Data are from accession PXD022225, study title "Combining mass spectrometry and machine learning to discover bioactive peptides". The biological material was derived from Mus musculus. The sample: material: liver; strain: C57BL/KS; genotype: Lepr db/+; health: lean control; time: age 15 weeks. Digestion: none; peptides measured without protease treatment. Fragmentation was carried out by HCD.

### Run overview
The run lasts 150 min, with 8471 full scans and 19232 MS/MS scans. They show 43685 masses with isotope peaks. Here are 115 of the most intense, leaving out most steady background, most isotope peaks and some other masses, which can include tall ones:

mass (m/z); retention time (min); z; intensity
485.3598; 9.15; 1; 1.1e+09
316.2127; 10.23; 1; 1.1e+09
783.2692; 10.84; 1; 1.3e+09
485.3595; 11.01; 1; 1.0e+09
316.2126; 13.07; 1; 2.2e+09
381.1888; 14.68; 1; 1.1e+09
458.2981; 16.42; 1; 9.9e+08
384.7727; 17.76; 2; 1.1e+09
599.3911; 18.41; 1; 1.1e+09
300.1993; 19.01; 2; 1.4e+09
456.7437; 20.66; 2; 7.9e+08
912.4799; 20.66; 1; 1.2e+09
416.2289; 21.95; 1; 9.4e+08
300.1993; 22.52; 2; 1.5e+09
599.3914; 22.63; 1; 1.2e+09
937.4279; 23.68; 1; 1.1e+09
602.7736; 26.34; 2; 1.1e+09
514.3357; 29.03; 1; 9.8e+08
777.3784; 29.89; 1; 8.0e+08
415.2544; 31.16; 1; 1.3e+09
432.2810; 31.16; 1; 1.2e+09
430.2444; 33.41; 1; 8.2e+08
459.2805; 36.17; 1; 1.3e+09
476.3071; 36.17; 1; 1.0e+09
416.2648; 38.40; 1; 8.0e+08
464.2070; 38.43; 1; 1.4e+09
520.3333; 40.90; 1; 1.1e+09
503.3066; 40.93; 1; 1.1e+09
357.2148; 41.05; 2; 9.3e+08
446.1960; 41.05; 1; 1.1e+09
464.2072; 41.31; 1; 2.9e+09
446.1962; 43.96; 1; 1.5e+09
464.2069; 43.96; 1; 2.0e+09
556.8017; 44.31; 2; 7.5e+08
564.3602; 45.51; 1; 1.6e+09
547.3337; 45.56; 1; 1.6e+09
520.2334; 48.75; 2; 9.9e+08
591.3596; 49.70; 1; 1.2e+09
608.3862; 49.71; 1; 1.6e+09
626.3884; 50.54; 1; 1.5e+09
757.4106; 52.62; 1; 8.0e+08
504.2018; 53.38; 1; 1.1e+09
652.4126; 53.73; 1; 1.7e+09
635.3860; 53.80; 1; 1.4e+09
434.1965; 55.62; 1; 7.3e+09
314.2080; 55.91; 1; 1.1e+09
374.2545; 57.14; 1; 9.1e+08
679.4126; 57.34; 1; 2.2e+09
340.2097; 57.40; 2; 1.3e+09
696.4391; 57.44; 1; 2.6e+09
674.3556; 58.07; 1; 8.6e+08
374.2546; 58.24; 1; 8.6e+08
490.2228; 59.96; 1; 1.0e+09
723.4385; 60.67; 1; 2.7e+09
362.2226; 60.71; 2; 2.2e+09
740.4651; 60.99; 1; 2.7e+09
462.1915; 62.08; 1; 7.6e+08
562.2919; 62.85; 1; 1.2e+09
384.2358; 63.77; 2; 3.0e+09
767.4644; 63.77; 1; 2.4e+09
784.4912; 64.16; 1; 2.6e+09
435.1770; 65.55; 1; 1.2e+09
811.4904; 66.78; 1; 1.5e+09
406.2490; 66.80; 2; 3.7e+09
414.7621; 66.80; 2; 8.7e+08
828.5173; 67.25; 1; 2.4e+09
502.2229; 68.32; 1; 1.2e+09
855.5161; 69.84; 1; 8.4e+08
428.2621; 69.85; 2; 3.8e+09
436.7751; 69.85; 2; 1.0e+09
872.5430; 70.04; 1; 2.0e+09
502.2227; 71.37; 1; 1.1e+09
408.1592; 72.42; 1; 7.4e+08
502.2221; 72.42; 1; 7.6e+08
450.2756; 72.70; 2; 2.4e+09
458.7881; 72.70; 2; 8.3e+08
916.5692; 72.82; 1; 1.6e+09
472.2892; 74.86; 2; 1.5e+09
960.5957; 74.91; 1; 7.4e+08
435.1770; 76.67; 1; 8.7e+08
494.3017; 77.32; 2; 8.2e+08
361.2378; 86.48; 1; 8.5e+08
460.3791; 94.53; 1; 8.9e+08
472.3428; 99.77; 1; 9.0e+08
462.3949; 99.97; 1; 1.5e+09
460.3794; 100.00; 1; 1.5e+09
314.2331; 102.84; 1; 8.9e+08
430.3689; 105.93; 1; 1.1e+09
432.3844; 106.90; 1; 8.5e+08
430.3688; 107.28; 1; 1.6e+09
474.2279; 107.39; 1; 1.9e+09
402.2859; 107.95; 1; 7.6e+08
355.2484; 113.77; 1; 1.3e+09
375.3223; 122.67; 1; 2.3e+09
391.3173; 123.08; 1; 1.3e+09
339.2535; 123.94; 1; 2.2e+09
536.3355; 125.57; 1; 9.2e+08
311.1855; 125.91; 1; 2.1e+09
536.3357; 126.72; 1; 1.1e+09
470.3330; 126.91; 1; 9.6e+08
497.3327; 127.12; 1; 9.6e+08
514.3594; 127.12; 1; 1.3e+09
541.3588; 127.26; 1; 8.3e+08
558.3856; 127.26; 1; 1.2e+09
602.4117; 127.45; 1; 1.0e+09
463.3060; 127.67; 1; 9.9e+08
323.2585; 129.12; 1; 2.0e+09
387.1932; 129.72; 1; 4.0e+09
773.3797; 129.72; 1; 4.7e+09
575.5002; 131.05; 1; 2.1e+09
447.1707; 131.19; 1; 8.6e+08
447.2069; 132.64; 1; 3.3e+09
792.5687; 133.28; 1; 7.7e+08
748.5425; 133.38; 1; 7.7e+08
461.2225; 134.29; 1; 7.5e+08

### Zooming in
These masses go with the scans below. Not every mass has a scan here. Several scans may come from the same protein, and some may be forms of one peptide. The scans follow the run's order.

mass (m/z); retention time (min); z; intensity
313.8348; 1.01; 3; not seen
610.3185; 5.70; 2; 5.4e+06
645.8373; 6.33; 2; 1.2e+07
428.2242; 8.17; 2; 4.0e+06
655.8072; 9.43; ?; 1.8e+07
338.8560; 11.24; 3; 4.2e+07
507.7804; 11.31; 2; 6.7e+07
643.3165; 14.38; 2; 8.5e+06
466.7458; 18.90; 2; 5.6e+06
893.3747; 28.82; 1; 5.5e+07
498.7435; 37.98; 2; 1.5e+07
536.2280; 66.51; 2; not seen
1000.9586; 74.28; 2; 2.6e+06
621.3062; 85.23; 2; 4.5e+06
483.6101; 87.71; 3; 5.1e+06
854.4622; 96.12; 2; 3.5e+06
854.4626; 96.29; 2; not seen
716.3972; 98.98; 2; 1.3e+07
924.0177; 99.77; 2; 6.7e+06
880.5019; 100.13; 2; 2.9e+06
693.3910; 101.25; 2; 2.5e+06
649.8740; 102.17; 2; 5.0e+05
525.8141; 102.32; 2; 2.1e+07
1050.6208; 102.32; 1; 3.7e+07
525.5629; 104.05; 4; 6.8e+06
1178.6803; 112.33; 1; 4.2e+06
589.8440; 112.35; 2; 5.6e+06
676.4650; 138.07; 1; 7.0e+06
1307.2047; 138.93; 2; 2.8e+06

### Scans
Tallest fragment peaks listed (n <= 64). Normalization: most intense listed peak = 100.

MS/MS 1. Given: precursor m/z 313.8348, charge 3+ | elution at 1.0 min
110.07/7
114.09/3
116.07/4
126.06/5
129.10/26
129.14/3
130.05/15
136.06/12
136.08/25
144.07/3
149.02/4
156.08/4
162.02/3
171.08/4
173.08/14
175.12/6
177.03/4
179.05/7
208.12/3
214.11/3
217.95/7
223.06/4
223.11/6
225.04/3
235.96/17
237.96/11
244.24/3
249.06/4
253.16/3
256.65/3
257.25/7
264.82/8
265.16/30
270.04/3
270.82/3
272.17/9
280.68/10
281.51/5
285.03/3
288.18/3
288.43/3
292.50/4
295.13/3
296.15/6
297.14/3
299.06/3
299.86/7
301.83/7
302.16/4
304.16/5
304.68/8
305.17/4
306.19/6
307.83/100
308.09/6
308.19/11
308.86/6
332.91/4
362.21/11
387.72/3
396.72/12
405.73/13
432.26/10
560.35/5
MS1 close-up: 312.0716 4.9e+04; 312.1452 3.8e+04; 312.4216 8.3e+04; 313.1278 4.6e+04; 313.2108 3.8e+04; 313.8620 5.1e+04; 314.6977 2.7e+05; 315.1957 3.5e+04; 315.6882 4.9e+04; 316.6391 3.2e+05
Peptide matches: unidentified

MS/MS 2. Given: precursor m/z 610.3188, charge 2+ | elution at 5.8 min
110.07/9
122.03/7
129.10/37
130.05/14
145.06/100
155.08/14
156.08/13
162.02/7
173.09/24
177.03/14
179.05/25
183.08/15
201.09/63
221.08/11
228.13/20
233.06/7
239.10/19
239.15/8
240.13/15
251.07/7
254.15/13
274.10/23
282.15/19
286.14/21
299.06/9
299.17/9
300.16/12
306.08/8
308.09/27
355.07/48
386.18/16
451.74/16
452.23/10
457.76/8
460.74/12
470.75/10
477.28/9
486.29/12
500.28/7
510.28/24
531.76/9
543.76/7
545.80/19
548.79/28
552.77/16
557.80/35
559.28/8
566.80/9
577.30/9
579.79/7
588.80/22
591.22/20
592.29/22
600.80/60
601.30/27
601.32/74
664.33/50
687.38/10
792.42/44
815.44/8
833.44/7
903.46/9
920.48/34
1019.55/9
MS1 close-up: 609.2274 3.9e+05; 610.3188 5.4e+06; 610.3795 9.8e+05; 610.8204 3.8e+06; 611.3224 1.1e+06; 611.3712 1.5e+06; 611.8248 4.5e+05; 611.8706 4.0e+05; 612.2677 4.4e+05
Peptide matches:
* EAVQKSRTVDS - confident, 99%
Source protein: Carbamoyl-phosphate synthase [ammonia], mitochondrial (Cps1, Q8C196)
Annotated peaks: a2 at 173.09, b2-H2O at 183.08, b2 at 201.09, y2 at 221.08, internal-VQ at 228.13, b3-H2O at 282.15, internal-AVQ at 299.17, b3 at 300.16, y8-H2O^2+ at 451.74, y8-NH3^2+ at 452.23, y8^2+ at 460.74, b9^2+ at 500.28, y9^2+ at 510.28, y10^2+ at 545.80, b10-H2O^2+ at 548.79, b10^2+ at 557.80, y5-H2O at 559.28, y5 at 577.30, precursor-H2O^2+ at 601.32, y6 at 664.33, y7 at 792.42, y8-NH3 at 903.46, y8 at 920.48, y9 at 1019.55

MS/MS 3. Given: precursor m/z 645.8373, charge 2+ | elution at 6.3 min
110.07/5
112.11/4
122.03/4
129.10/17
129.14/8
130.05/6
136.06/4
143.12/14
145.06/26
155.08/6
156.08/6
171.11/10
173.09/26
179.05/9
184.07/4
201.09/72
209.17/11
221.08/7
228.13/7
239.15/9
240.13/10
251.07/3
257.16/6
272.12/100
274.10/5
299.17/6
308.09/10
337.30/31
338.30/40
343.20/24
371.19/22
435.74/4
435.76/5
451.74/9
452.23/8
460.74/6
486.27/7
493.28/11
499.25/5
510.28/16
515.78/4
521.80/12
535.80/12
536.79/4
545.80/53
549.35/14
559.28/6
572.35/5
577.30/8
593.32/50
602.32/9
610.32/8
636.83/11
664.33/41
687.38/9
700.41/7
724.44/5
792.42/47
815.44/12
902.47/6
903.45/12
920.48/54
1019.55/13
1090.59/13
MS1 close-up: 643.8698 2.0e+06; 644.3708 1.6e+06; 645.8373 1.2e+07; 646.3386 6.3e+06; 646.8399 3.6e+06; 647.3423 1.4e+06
Relative to scan 2, this peptide measures about 71.04 Da heavier. The peaks in common include that scan's y5, y6, y7, y8, y8^2+, y9, y9^2+ and y10^2+. Moved by the same mass, divided by the ion's charge: scan 2's b2 to 272.12 (b3 here), b3 to 371.19 (b4 here), b9^2+ to 535.80 (b10^2+ here), b10^2+ to 593.32 (b11^2+ here).
Peptide matches:
* AEAVQKSRTVDS - confident, 99%
Source protein: Carbamoyl-phosphate synthase [ammonia], mitochondrial (Cps1, Q8C196)
Annotated peaks: internal-AV-CO at 143.12, internal-AV at 171.11, a2 at 173.09, b2 at 201.09, y2 at 221.08, internal-VQ at 228.13, internal-QK at 257.16, b3 at 272.12, internal-AVQ at 299.17, a4 at 343.20, b4 at 371.19, b8^2+ at 435.74, y8-H2O^2+ at 451.74, y8-NH3^2+ at 452.23, y8^2+ at 460.74, b9^2+ at 486.27, b5 at 499.25, y9^2+ at 510.28, b10^2+ at 535.80, y10-H2O^2+ at 536.79, y10^2+ at 545.80, y5-H2O at 559.28, y5 at 577.30, b11^2+ at 593.32, y11^2+ at 610.32, precursor-H2O^2+ at 636.83, y6 at 664.33, y7 at 792.42, y8-H2O at 902.47, y8-NH3 at 903.45, y8 at 920.48, y9 at 1019.55, y10 at 1090.59

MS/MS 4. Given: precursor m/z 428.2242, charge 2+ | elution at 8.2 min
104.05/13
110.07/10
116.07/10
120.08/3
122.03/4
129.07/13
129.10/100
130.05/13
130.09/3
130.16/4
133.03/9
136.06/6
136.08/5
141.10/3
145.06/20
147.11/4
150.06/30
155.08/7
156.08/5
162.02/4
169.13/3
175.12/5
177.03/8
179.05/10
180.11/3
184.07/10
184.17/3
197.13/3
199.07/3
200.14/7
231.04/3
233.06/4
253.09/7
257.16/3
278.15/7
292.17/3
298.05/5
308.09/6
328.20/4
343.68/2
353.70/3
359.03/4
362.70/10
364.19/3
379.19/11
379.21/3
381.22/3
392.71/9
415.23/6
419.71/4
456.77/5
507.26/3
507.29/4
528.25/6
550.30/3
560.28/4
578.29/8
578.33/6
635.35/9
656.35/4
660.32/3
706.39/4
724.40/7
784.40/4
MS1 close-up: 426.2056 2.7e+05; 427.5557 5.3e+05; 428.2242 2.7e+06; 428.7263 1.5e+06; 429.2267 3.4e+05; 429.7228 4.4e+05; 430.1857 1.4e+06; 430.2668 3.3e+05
Peptide matches:
* AGAKSYKM - confident, 99%
Source protein: Carbamoyl-phosphate synthase [ammonia], mitochondrial (Cps1, Q8C196)
Annotated peaks: Imm-M at 104.05, b2 at 129.07, Imm-Y at 136.08, y1 at 150.06, internal-GAK at 257.16, y2 at 278.15, b4 at 328.20, b7^2+ at 353.70, y6^2+ at 364.19, y7^2+ at 392.71, b5 at 415.23, precursor-NH3^2+ at 419.71, internal-KSYK at 507.29, y4 at 528.25, a6 at 550.30, b6-H2O at 560.28, b6 at 578.29, y5 at 656.35, b7 at 706.39, y7 at 784.40

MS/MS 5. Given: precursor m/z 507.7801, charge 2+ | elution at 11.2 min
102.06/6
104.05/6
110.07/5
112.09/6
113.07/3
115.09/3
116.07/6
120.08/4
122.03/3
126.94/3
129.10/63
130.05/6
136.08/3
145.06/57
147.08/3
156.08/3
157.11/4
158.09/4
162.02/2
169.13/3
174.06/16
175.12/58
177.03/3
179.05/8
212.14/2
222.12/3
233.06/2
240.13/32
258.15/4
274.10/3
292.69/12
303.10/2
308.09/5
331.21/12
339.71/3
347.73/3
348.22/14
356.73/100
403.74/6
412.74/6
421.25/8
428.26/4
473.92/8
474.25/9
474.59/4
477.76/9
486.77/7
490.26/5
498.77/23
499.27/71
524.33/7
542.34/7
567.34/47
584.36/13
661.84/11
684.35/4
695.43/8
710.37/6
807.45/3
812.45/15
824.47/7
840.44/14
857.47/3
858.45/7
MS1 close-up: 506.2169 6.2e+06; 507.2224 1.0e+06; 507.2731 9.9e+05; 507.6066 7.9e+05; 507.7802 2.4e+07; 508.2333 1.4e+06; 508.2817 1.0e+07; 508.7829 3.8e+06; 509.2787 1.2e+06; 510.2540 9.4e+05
Peptide matches:
* (ac)-MEKPRGVR - confident, 99%
Source protein: GTP cyclohydrolase 1 (Gch1, Q05915)
Annotated peaks: Imm-E at 102.06, Imm-M at 104.05, Imm-R-NH3 at 112.09, y1-H2O at 157.11, y1-NH3 at 158.09, b1 at 174.06, y1 at 175.12, internal-EK-H2O at 240.13, internal-EK at 258.15, y5^2+ at 292.69, b2 at 303.10, y3 at 331.21, y6-NH3^2+ at 348.22, y6^2+ at 356.73, y7-NH3^2+ at 412.74, y7^2+ at 421.25, precursor-H2O^2+ at 498.77, precursor-NH3^2+ at 499.27, y5-NH3 at 567.34, y5 at 584.36, b5 at 684.35, y6-NH3 at 695.43, a7 at 812.45, y7-NH3 at 824.47, b7 at 840.44

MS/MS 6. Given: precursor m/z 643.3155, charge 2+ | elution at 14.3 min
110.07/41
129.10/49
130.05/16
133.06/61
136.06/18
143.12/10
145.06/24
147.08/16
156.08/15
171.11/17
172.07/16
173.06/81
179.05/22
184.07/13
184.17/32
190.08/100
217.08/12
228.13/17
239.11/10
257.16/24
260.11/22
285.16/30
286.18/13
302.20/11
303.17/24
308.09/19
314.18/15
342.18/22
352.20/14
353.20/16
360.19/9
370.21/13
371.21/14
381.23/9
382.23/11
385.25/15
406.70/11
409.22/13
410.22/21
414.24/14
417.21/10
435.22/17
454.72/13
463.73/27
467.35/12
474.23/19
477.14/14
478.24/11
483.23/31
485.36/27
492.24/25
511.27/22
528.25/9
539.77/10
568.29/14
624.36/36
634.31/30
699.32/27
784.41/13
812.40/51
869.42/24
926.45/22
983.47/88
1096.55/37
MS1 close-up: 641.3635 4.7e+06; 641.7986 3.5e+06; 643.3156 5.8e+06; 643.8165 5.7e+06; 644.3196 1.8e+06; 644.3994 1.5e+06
Peptide matches:
* KGGGGGGGGGGLGGGLGN - fairly confident, 90%
Source protein: Calpain small subunit 1 (Capns1, O88456)
Annotated peaks: y1 at 133.06, internal-GL-CO at 143.12, internal-GL at 171.11, y2-H2O at 172.07, y2-NH3 at 173.06, y2 at 190.08, internal-GGL at 228.13, y3-H2O at 285.16, y3 at 303.17, y4-H2O at 342.18, y4 at 360.19, b12^2+ at 406.70, y5 at 417.21, b13^2+ at 435.22, b14-H2O^2+ at 454.72, b14^2+ at 463.73, y6 at 474.23, b15-H2O^2+ at 483.23, b15^2+ at 492.24, b8 at 528.25, b16-H2O^2+ at 539.77, b17-H2O^2+ at 568.29, precursor-H2O^2+ at 634.31, b11 at 699.32, a12 at 784.41, b12 at 812.40, b13 at 869.42, b14 at 926.45, b15 at 983.47, b16 at 1096.55

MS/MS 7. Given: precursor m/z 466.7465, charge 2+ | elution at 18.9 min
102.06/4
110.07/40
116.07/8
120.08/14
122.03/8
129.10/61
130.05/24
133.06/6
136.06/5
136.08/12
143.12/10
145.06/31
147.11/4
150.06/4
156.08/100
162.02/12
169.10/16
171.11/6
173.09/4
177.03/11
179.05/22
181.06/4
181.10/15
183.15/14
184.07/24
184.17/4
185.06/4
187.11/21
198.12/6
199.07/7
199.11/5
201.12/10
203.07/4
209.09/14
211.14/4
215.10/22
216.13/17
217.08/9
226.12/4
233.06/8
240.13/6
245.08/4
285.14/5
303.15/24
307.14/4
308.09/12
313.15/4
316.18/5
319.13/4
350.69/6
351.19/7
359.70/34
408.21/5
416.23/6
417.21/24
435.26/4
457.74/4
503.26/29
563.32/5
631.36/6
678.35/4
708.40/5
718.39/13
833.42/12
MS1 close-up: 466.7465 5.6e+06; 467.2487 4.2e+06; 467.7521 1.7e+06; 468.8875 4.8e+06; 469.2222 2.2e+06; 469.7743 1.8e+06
Peptide matches:
* VDSKSLFH - confident, 99%
Source protein: Carbamoyl-phosphate synthase [ammonia], mitochondrial (Cps1, Q8C196)
Annotated peaks: Imm-H at 110.07, Imm-F at 120.08, y1 at 156.08, internal-DS-H2O at 185.06, a2 at 187.11, internal-SK-H2O at 198.12, internal-SL at 201.12, internal-DS at 203.07, b2 at 215.10, internal-SK at 216.13, y2-H2O at 285.14, y2 at 303.15, y5^2+ at 316.18, y6-H2O^2+ at 350.69, y6^2+ at 359.70, y7-H2O^2+ at 408.21, y3 at 416.23, y7^2+ at 417.21, precursor-H2O^2+ at 457.74, y4 at 503.26, y5 at 631.36, y6 at 718.39, y7 at 833.42

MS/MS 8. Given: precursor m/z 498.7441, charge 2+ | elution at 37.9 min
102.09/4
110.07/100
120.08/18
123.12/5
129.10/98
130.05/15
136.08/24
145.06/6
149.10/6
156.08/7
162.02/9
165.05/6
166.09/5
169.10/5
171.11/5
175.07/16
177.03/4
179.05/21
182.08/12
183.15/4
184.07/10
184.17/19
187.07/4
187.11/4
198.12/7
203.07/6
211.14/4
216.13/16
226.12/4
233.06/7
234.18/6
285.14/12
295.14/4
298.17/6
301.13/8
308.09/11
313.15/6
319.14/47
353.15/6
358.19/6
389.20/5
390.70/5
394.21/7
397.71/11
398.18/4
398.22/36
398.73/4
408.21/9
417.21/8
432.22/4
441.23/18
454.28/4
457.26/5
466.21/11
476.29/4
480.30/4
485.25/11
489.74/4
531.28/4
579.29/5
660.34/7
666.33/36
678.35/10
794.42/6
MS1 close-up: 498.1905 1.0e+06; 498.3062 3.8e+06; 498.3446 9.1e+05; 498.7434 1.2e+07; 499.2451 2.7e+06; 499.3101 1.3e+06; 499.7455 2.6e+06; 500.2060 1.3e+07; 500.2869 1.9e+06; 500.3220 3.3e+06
Peptide matches:
* DSKSLFHY - confident, 99%
Source protein: Carbamoyl-phosphate synthase [ammonia], mitochondrial (Cps1, Q8C196)
Annotated peaks: Imm-H at 110.07, Imm-F at 120.08, Imm-Y at 136.08, a2 at 175.07, y1 at 182.08, internal-SK-H2O at 198.12, b2 at 203.07, internal-SK at 216.13, internal-FH at 285.14, y2-H2O at 301.13, b3-H2O at 313.15, y2 at 319.14, y6-NH3^2+ at 389.20, y6^2+ at 397.71, internal-LFH at 398.22, b7^2+ at 408.21, y7-H2O^2+ at 432.22, y7^2+ at 441.23, y3 at 466.21, internal-KSLF at 476.29, internal-SLFH at 485.25, precursor-H2O^2+ at 489.74, b5 at 531.28, y4 at 579.29, b6-H2O at 660.34, y5 at 666.33, b6 at 678.35, y6 at 794.42

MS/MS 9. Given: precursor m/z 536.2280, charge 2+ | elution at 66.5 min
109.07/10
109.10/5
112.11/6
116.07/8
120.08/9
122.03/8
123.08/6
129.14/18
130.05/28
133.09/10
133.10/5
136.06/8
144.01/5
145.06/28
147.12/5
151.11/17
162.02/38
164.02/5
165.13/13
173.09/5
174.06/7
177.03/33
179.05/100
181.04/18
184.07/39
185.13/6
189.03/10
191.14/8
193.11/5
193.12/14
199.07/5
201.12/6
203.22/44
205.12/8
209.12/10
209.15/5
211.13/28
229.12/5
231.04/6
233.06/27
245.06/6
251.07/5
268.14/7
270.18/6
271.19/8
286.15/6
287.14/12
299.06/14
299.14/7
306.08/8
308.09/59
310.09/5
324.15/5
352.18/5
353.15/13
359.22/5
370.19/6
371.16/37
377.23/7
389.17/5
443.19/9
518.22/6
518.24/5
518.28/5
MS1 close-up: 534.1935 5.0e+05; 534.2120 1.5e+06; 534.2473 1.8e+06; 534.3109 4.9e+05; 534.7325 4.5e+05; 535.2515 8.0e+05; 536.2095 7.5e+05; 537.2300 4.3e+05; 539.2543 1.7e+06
Peptide matches: no reliable match

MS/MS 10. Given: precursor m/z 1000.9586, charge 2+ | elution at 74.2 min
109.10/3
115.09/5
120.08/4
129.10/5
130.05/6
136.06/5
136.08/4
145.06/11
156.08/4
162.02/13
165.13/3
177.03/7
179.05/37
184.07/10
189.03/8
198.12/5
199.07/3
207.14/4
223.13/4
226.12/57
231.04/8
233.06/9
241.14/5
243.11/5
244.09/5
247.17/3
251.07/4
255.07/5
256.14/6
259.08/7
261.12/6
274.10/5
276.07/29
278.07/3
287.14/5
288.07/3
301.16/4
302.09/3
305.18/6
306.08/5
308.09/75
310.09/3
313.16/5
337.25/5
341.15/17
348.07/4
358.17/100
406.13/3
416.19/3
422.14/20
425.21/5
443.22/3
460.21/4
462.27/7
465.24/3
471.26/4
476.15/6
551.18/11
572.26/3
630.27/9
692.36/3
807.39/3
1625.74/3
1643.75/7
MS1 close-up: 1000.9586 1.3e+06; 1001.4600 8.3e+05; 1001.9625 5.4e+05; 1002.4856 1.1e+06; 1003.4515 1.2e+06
Peptide matches:
* YTGKLEDGTEFDSSLPQN - fairly confident, 90%
Source protein: Peptidyl-prolyl cis-trans isomerase FKBP2 (Fkbp2, P45878)
Annotated peaks: Imm-F at 120.08, Imm-Y at 136.08, y2-H2O at 243.11, y2-NH3 at 244.09, y2 at 261.12, internal-DGT at 274.10, y3-NH3 at 341.15, y3 at 358.17, y4 at 471.26, b6 at 692.36, b7 at 807.39, b15-H2O at 1625.74, b15 at 1643.75

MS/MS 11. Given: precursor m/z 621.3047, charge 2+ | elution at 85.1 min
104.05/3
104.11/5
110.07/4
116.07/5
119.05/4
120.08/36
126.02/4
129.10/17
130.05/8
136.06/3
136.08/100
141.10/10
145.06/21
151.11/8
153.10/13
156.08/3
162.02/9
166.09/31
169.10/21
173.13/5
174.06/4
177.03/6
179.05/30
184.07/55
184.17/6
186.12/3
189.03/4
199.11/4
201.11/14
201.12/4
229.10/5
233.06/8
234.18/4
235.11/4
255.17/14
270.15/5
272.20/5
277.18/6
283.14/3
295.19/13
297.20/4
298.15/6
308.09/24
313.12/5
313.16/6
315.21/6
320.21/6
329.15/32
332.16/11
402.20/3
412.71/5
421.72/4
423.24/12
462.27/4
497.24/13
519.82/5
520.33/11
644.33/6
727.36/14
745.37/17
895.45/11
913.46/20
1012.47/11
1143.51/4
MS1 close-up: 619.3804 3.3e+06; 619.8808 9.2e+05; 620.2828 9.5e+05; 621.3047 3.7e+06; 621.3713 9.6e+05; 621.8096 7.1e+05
Peptide matches:
* DGKTELTPAYF - fairly confident, 95%
Source protein: Dihydropteridine reductase (Qdpr, Q8BVI4)
Annotated peaks: Imm-F at 120.08, Imm-Y at 136.08, internal-PA-CO at 141.10, a2 at 145.06, y1 at 166.09, internal-PA at 169.10, internal-GK at 186.12, internal-TP at 199.11, internal-AY at 235.11, internal-TPA at 270.15, b3-H2O at 283.14, y2 at 329.15, internal-PAY at 332.16, b4 at 402.20, b8-H2O^2+ at 412.71, b8^2+ at 421.72, y4 at 497.24, b6 at 644.33, b7-H2O at 727.36, b7 at 745.37, b9-H2O at 895.45, b9 at 913.46

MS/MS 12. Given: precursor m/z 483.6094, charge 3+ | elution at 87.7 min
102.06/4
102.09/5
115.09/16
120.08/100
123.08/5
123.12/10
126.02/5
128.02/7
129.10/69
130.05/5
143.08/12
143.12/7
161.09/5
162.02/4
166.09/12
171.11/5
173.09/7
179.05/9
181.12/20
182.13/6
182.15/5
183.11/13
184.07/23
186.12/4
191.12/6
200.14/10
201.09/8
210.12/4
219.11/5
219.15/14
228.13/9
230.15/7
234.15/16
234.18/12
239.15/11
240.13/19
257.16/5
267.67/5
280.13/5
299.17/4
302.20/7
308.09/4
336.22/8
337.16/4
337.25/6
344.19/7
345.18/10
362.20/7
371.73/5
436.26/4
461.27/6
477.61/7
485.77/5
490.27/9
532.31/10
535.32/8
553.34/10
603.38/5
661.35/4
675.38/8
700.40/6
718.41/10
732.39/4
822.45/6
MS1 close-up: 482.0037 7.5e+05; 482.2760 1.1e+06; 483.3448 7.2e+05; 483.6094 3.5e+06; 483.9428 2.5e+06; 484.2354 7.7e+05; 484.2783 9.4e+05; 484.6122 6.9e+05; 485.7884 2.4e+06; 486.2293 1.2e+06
Peptide matches:
* QVTKLFAEAVQKS - confident, 99%
Source protein: Carbamoyl-phosphate synthase [ammonia], mitochondrial (Cps1, Q8C196)
Annotated peaks: Imm-E at 102.06, Imm-F at 120.08, y3-NH3^2+ at 173.09, a2 at 200.14, b2-H2O at 210.12, b2 at 228.13, y2 at 234.15, internal-AVQ at 299.17, y3-H2O at 344.19, y3-NH3 at 345.18, y3 at 362.20, y4 at 461.27, precursor-H2O^3+ at 477.61, b9-H2O^2+ at 485.77, y5 at 532.31, b5-NH3 at 553.34, y6 at 661.35, b6-NH3 at 700.40, y7 at 732.39

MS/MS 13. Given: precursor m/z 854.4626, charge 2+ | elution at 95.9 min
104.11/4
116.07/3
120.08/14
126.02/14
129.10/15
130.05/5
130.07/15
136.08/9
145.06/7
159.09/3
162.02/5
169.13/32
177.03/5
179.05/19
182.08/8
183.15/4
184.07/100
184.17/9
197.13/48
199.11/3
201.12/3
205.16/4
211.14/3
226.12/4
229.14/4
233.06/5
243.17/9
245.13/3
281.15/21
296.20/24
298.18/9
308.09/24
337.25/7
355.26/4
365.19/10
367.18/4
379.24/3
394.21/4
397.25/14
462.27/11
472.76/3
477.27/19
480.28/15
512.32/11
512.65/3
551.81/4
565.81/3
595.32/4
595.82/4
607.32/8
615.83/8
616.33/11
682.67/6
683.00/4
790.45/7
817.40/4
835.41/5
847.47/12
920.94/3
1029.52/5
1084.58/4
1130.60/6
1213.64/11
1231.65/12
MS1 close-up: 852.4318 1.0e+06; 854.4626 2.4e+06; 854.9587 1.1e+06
Peptide matches:
* VPVTPPQAGPWTPVVY - confident, 99%
Source protein: Disabled homolog 2 (Dab2, P98078)
Annotated peaks: Imm-Y at 136.08, Imm-W at 159.09, a2 at 169.13, y1 at 182.08, b2 at 197.13, internal-AGP at 226.12, y2 at 281.15, b3 at 296.20, internal-PVT at 298.18, b4-H2O at 379.24, internal-PPQA at 394.21, b4 at 397.25, y4 at 477.27, b8 at 790.45, b9 at 847.47, b11 at 1130.60, b12-H2O at 1213.64, b12 at 1231.65

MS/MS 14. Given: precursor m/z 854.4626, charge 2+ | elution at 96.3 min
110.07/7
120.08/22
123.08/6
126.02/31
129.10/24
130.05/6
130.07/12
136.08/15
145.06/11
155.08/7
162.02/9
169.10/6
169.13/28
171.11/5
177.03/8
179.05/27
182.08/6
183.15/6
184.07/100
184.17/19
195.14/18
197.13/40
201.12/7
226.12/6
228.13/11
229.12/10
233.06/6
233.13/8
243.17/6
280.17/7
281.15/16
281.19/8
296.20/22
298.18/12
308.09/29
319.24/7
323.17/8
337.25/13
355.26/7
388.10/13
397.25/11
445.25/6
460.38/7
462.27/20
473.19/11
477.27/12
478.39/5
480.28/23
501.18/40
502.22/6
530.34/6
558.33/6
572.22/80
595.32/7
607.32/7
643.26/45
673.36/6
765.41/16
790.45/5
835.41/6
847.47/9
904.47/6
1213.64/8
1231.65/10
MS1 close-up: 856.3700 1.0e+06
Same precursor as scan 13 and at about the same time. Recurring here: that scan's b3, b4, b8, b9, b12, y1, y2 and y4.
Peptide matches:
* VPVTPPQAGPWTPVVY - confident, 99%
Source protein: Disabled homolog 2 (Dab2, P98078)
Annotated peaks: Imm-Y at 136.08, a2 at 169.13, y1 at 182.08, b2 at 197.13, y2 at 281.15, b3 at 296.20, b4 at 397.25, y4 at 477.27, b8 at 790.45, b9 at 847.47, b12-H2O at 1213.64, b12 at 1231.65

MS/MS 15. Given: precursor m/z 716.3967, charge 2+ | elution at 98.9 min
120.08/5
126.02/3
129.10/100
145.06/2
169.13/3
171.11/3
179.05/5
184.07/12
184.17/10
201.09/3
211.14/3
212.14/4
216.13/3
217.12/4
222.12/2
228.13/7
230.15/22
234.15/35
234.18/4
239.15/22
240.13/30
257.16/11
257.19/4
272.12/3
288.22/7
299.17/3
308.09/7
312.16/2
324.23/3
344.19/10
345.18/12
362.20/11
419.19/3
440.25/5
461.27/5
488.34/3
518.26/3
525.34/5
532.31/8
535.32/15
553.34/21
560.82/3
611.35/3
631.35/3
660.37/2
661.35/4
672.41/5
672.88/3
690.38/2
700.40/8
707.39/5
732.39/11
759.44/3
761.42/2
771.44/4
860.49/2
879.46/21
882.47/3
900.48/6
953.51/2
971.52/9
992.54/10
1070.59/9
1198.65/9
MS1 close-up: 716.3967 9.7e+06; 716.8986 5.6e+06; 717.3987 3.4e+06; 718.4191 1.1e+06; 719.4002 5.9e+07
Against scan 12, this peptide measures about 17.03 Da lighter. Recurring here: scan 12's y2, y3, y4, y5, y6 and y7.
Peptide matches:
* (pyro)-QVTKLFAEAVQKS - confident, 99%
Source protein: Carbamoyl-phosphate synthase [ammonia], mitochondrial (Cps1, Q8C196)
Annotated peaks: Imm-F at 120.08, internal-AV at 171.11, internal-AE at 201.09, internal-TK-H2O at 212.14, y2-H2O at 216.13, y2-NH3 at 217.12, internal-VQ at 228.13, internal-TK at 230.15, y2 at 234.15, internal-QK at 257.16, internal-AEA at 272.12, internal-AVQ at 299.17, b3 at 312.16, y3-H2O at 344.19, y3-NH3 at 345.18, y3 at 362.20, internal-FAEA at 419.19, b4 at 440.25, y4 at 461.27, a5 at 525.34, y5 at 532.31, b5-H2O at 535.32, b5 at 553.34, y10^2+ at 560.82, y11^2+ at 611.35, y6 at 661.35, a6 at 672.41, b6 at 700.40, precursor-H2O^2+ at 707.39, y7 at 732.39, b7 at 771.44, y8 at 879.46, b8-H2O at 882.47, b8 at 900.48, b9-H2O at 953.51, b9 at 971.52, y9 at 992.54, b10 at 1070.59, b11 at 1198.65

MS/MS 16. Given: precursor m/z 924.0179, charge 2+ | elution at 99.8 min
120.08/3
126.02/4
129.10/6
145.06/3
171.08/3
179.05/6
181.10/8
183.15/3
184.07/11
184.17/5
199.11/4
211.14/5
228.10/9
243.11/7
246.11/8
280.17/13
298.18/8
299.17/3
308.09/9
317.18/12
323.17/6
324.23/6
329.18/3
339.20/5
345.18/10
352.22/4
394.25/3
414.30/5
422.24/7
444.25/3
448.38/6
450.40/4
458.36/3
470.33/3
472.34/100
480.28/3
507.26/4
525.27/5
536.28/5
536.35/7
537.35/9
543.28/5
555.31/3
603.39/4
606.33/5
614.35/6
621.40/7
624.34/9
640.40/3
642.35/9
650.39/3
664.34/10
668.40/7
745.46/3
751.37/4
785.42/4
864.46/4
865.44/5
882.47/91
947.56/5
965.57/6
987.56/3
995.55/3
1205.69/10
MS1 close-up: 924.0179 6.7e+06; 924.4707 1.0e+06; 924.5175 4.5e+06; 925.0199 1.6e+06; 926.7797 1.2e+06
Peptide matches:
* STGVPTVPLLPPQVNQSL - fairly confident, 90%
Source protein: Golgi reassembly-stacking protein 2 (Gorasp2, Q99JX3)
Annotated peaks: b2-H2O at 171.08, b3-H2O at 228.10, b3 at 246.11, internal-VPT-H2O at 280.17, internal-VPT at 298.18, a4 at 317.18, internal-PPQ at 323.17, internal-PLL at 324.23, y3-H2O at 329.18, b4 at 345.18, internal-PPQV at 422.24, b6-H2O at 525.27, internal-PPQVN at 536.28, b6 at 543.28, a7 at 614.35, internal-PTVPLL at 621.40, b7-H2O at 624.34, b7 at 642.35, internal-PPQVNQ at 664.34, y7 at 785.42, y8-H2O at 864.46, y8-NH3 at 865.44, y8 at 882.47, b10-H2O at 947.56, b10 at 965.57, y9 at 995.55, y11 at 1205.69

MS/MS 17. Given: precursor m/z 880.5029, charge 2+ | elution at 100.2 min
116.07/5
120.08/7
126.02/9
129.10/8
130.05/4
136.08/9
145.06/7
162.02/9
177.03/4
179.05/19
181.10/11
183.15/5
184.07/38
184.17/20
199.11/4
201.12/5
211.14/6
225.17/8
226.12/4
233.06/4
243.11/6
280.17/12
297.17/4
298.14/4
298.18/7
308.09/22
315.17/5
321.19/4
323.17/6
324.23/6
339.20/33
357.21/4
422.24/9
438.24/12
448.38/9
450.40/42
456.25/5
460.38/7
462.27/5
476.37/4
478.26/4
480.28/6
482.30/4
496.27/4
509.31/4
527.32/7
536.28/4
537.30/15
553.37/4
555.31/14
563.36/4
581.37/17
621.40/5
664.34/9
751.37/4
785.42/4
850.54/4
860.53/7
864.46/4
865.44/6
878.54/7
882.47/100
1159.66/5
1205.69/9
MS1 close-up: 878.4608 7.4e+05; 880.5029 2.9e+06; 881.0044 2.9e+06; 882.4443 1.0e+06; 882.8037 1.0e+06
Relative to scan 16, the neutral mass is about 87.03 Da lighter. Recurring here: that scan's y7, y8 and y11. Moved by the same mass: that scan's b6 to 456.25 (b5 here), b7 to 555.31 (b6 here), b10 to 878.54 (b9 here).
Peptide matches:
* TGVPTVPLLPPQVNQSL - fairly confident, 90%
Source protein: Golgi reassembly-stacking protein 2 (Gorasp2, Q99JX3)
Annotated peaks: y2-H2O at 201.12, internal-VPT-H2O at 280.17, internal-VPT at 298.18, internal-PPQ at 323.17, internal-PLL at 324.23, internal-PPQV at 422.24, b5-H2O at 438.24, b5 at 456.25, a6 at 527.32, internal-PPQVN at 536.28, b6-H2O at 537.30, b6 at 555.31, internal-PTVPLL at 621.40, internal-PPQVNQ at 664.34, y7 at 785.42, a9 at 850.54, b9-H2O at 860.53, y8-H2O at 864.46, y8-NH3 at 865.44, b9 at 878.54, y8 at 882.47, y11 at 1205.69

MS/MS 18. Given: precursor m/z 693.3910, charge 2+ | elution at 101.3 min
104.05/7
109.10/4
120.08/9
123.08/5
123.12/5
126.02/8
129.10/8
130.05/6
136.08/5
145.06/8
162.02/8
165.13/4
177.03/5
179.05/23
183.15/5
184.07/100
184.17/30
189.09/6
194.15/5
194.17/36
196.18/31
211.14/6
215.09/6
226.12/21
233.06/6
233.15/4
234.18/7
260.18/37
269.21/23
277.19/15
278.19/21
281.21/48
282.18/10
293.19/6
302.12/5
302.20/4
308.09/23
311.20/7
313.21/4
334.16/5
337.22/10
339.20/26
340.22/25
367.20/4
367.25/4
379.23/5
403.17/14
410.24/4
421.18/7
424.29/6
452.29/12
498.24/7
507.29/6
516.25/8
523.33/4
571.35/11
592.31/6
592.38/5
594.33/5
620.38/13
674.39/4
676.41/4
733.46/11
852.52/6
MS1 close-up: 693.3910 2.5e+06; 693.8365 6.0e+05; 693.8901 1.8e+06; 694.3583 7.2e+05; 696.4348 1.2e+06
Peptide matches:
* STMTLPLAPQLIT - fairly confident, 90%
Source protein: NADH-ubiquinone oxidoreductase chain 2 (mt-Nd2, P03893)
Annotated peaks: Imm-M at 104.05, b2 at 189.09, y2 at 233.15, b3-H2O at 302.12, b4-H2O at 403.17, b4 at 421.18, b5-H2O at 516.25, y5 at 571.35, y8 at 852.52

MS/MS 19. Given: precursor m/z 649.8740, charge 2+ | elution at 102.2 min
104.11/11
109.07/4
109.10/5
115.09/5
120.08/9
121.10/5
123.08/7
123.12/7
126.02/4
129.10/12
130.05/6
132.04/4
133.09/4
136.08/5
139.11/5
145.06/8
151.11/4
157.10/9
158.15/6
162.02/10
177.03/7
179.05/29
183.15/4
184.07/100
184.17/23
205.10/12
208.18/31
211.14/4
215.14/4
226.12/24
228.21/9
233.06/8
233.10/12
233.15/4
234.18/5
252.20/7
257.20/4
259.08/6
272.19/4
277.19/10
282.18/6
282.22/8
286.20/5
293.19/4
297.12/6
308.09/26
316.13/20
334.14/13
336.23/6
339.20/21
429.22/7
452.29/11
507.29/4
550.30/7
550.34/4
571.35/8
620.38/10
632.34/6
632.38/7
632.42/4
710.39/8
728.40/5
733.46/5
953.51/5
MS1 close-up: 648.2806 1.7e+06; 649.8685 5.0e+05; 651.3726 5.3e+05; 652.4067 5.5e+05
Relative to scan 18, this peptide measures about 87.03 Da lighter. Recurring here: that scan's y2 and y5. Shifted by that mass: that scan's b4 to 334.14 (b3 here).
Peptide matches:
* TMTLPLAPQLIT - fairly confident, 90%
Source protein: NADH-ubiquinone oxidoreductase chain 2 (mt-Nd2, P03893)
Annotated peaks: a2 at 205.10, y2-H2O at 215.14, b2 at 233.10, y2 at 233.15, b3-H2O at 316.13, b3 at 334.14, b4-H2O at 429.22, y5 at 571.35, b7-H2O at 710.39, b7 at 728.40, b9 at 953.51

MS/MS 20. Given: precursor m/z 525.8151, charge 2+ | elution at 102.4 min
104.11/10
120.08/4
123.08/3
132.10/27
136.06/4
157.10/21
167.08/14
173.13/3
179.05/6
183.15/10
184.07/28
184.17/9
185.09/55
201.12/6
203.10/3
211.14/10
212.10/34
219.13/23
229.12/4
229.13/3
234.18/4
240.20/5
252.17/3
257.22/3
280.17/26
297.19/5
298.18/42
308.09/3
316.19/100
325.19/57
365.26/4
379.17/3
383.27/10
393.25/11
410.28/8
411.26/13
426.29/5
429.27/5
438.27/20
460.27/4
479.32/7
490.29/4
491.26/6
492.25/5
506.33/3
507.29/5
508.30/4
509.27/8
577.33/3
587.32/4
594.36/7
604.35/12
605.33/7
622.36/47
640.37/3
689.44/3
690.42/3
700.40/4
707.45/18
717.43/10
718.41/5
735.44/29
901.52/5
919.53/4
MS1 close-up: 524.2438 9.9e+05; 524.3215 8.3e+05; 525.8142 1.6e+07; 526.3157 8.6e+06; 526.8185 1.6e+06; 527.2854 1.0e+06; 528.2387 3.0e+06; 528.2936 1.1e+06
Peptide matches:
* LPSLPNLPSL - fairly confident, 95%
Source protein: Golgi reassembly-stacking protein 2 (Gorasp2, Q99JX3)
Annotated peaks: y1 at 132.10, internal-PS-CO at 157.10, internal-PS-H2O at 167.08, a2 at 183.15, internal-PS at 185.09, y2-H2O at 201.12, b2 at 211.14, internal-PN at 212.10, y2 at 219.13, b3-H2O at 280.17, b3 at 298.18, y3 at 316.19, internal-LPN at 325.19, a4 at 383.27, b4-H2O at 393.25, b4 at 411.26, y4 at 429.27, internal-LPNL at 438.27, internal-PSLPN at 509.27, a6 at 594.36, b6-H2O at 604.35, b6-NH3 at 605.33, b6 at 622.36, y6 at 640.37, a7 at 707.45, b7-H2O at 717.43, b7-NH3 at 718.41, b7 at 735.44, b9-H2O at 901.52, b9 at 919.53

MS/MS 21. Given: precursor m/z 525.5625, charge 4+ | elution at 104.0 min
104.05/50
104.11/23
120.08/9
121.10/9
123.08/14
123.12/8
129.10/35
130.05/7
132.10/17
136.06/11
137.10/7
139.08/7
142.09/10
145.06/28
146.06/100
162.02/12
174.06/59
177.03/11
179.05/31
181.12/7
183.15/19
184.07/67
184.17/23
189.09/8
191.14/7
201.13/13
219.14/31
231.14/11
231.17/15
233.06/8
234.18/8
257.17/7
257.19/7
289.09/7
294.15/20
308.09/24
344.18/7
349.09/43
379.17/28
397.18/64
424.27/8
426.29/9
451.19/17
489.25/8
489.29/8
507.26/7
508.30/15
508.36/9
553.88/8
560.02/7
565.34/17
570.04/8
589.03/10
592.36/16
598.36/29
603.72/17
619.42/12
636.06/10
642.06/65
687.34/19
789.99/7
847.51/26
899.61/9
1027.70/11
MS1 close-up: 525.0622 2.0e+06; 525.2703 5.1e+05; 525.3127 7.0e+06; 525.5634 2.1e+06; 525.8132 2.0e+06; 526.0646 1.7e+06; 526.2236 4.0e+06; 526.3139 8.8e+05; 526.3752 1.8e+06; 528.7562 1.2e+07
Peptide matches: no confident match

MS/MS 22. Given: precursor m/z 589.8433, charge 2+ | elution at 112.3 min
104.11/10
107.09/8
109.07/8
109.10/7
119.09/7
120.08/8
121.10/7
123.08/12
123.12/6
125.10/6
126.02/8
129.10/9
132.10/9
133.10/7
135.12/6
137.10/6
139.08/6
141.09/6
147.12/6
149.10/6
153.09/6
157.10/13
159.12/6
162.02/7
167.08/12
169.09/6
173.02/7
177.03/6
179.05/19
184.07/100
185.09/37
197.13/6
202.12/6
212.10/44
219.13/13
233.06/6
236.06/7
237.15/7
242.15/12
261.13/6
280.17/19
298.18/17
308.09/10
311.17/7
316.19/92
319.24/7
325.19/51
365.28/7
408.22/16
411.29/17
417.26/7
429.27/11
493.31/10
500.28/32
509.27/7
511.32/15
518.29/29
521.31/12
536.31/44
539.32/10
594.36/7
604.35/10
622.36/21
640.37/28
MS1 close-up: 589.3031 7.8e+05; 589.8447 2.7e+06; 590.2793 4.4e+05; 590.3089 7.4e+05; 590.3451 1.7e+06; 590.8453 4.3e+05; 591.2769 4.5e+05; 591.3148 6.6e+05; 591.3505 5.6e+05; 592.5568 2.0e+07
Against scan 20, the neutral mass is about 128.06 Da heavier. Shared peaks include scan 20's y1, y2, y3, y4 and y6. Moved by the same mass: that scan's b4 to 539.32 (b6 here).
Peptide matches:
* AGLPSLPNLPSL - confident, 99%
Source protein: Golgi reassembly-stacking protein 2 (Gorasp2, Q99JX3)
Annotated peaks: y1 at 132.10, y2 at 219.13, b3 at 242.15, y3-H2O at 298.18, y3 at 316.19, internal-LPN at 325.19, b5-H2O at 408.22, y4 at 429.27, internal-PSLPN at 509.27, a6 at 511.32, b6-H2O at 521.31, b6 at 539.32, y6-H2O at 622.36, y6 at 640.37

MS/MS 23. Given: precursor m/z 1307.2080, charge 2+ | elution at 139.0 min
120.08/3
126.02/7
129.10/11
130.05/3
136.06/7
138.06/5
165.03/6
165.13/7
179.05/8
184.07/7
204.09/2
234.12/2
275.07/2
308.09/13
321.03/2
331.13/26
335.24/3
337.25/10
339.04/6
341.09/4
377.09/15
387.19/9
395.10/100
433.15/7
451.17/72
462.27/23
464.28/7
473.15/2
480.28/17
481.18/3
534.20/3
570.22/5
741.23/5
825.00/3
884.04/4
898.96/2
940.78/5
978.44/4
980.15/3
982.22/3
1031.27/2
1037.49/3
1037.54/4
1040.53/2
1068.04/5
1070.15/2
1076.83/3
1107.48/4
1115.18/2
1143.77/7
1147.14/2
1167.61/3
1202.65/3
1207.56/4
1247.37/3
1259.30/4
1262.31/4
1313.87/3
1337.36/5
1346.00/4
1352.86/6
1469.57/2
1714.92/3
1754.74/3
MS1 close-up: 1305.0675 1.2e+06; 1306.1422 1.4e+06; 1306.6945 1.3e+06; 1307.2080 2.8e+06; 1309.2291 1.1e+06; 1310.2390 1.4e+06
Peptide matches: no peptide assigned

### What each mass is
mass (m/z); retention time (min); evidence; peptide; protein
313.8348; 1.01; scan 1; unassigned; -
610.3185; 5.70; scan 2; EAVQKSRTVDS; Cps1
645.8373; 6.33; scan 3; AEAVQKSRTVDS; Cps1
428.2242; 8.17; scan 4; AGAKSYKM; Cps1
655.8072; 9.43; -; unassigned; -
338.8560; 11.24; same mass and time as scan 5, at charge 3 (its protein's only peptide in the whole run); (ac)-MEKPRGVR; Gch1 (rests on one peptide)
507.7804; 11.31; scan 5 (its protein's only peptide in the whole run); (ac)-MEKPRGVR; Gch1 (rests on one peptide)
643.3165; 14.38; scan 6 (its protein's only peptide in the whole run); KGGGGGGGGGGLGGGLGN; Capns1 (rests on one peptide)
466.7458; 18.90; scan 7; VDSKSLFH; Cps1
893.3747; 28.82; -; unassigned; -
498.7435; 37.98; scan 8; DSKSLFHY; Cps1
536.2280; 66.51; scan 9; unassigned; -
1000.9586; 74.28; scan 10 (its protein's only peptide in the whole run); YTGKLEDGTEFDSSLPQN; Fkbp2 (rests on one peptide)
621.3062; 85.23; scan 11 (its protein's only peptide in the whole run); DGKTELTPAYF; Qdpr (rests on one peptide)
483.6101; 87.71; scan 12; QVTKLFAEAVQKS; Cps1
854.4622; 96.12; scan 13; VPVTPPQAGPWTPVVY; Dab2
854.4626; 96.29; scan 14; VPVTPPQAGPWTPVVY; Dab2
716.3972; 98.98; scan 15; (pyro)-QVTKLFAEAVQKS; Cps1
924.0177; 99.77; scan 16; STGVPTVPLLPPQVNQSL; Gorasp2
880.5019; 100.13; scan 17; TGVPTVPLLPPQVNQSL; Gorasp2
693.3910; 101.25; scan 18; STMTLPLAPQLIT; mt-Nd2
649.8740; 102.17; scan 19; TMTLPLAPQLIT; mt-Nd2
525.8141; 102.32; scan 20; LPSLPNLPSL; Gorasp2
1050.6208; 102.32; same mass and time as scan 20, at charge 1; LPSLPNLPSL; Gorasp2
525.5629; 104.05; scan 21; unassigned; -
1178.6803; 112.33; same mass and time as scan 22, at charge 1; AGLPSLPNLPSL; Gorasp2
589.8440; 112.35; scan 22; AGLPSLPNLPSL; Gorasp2
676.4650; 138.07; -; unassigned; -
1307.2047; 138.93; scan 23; unassigned; -

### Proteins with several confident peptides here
- Scans 2, 3, 4, 7, 8, 12 and 15: 6 peptides of Carbamoyl-phosphate synthase [ammonia], mitochondrial (Cps1, Q8C196). These scans cover residues 304-311 and 1468-1491 of its 1500 residues.
- Scans 16, 17, 20 and 22: 4 peptides of Golgi reassembly-stacking protein 2 (Gorasp2, Q99JX3). These scans cover residues 273-290 and 310-321 of its 451 residues.
- Scans 18 and 19: 2 peptides of NADH-ubiquinone oxidoreductase chain 2 (mt-Nd2, P03893). These scans cover residues 333-345 of its 345 residues.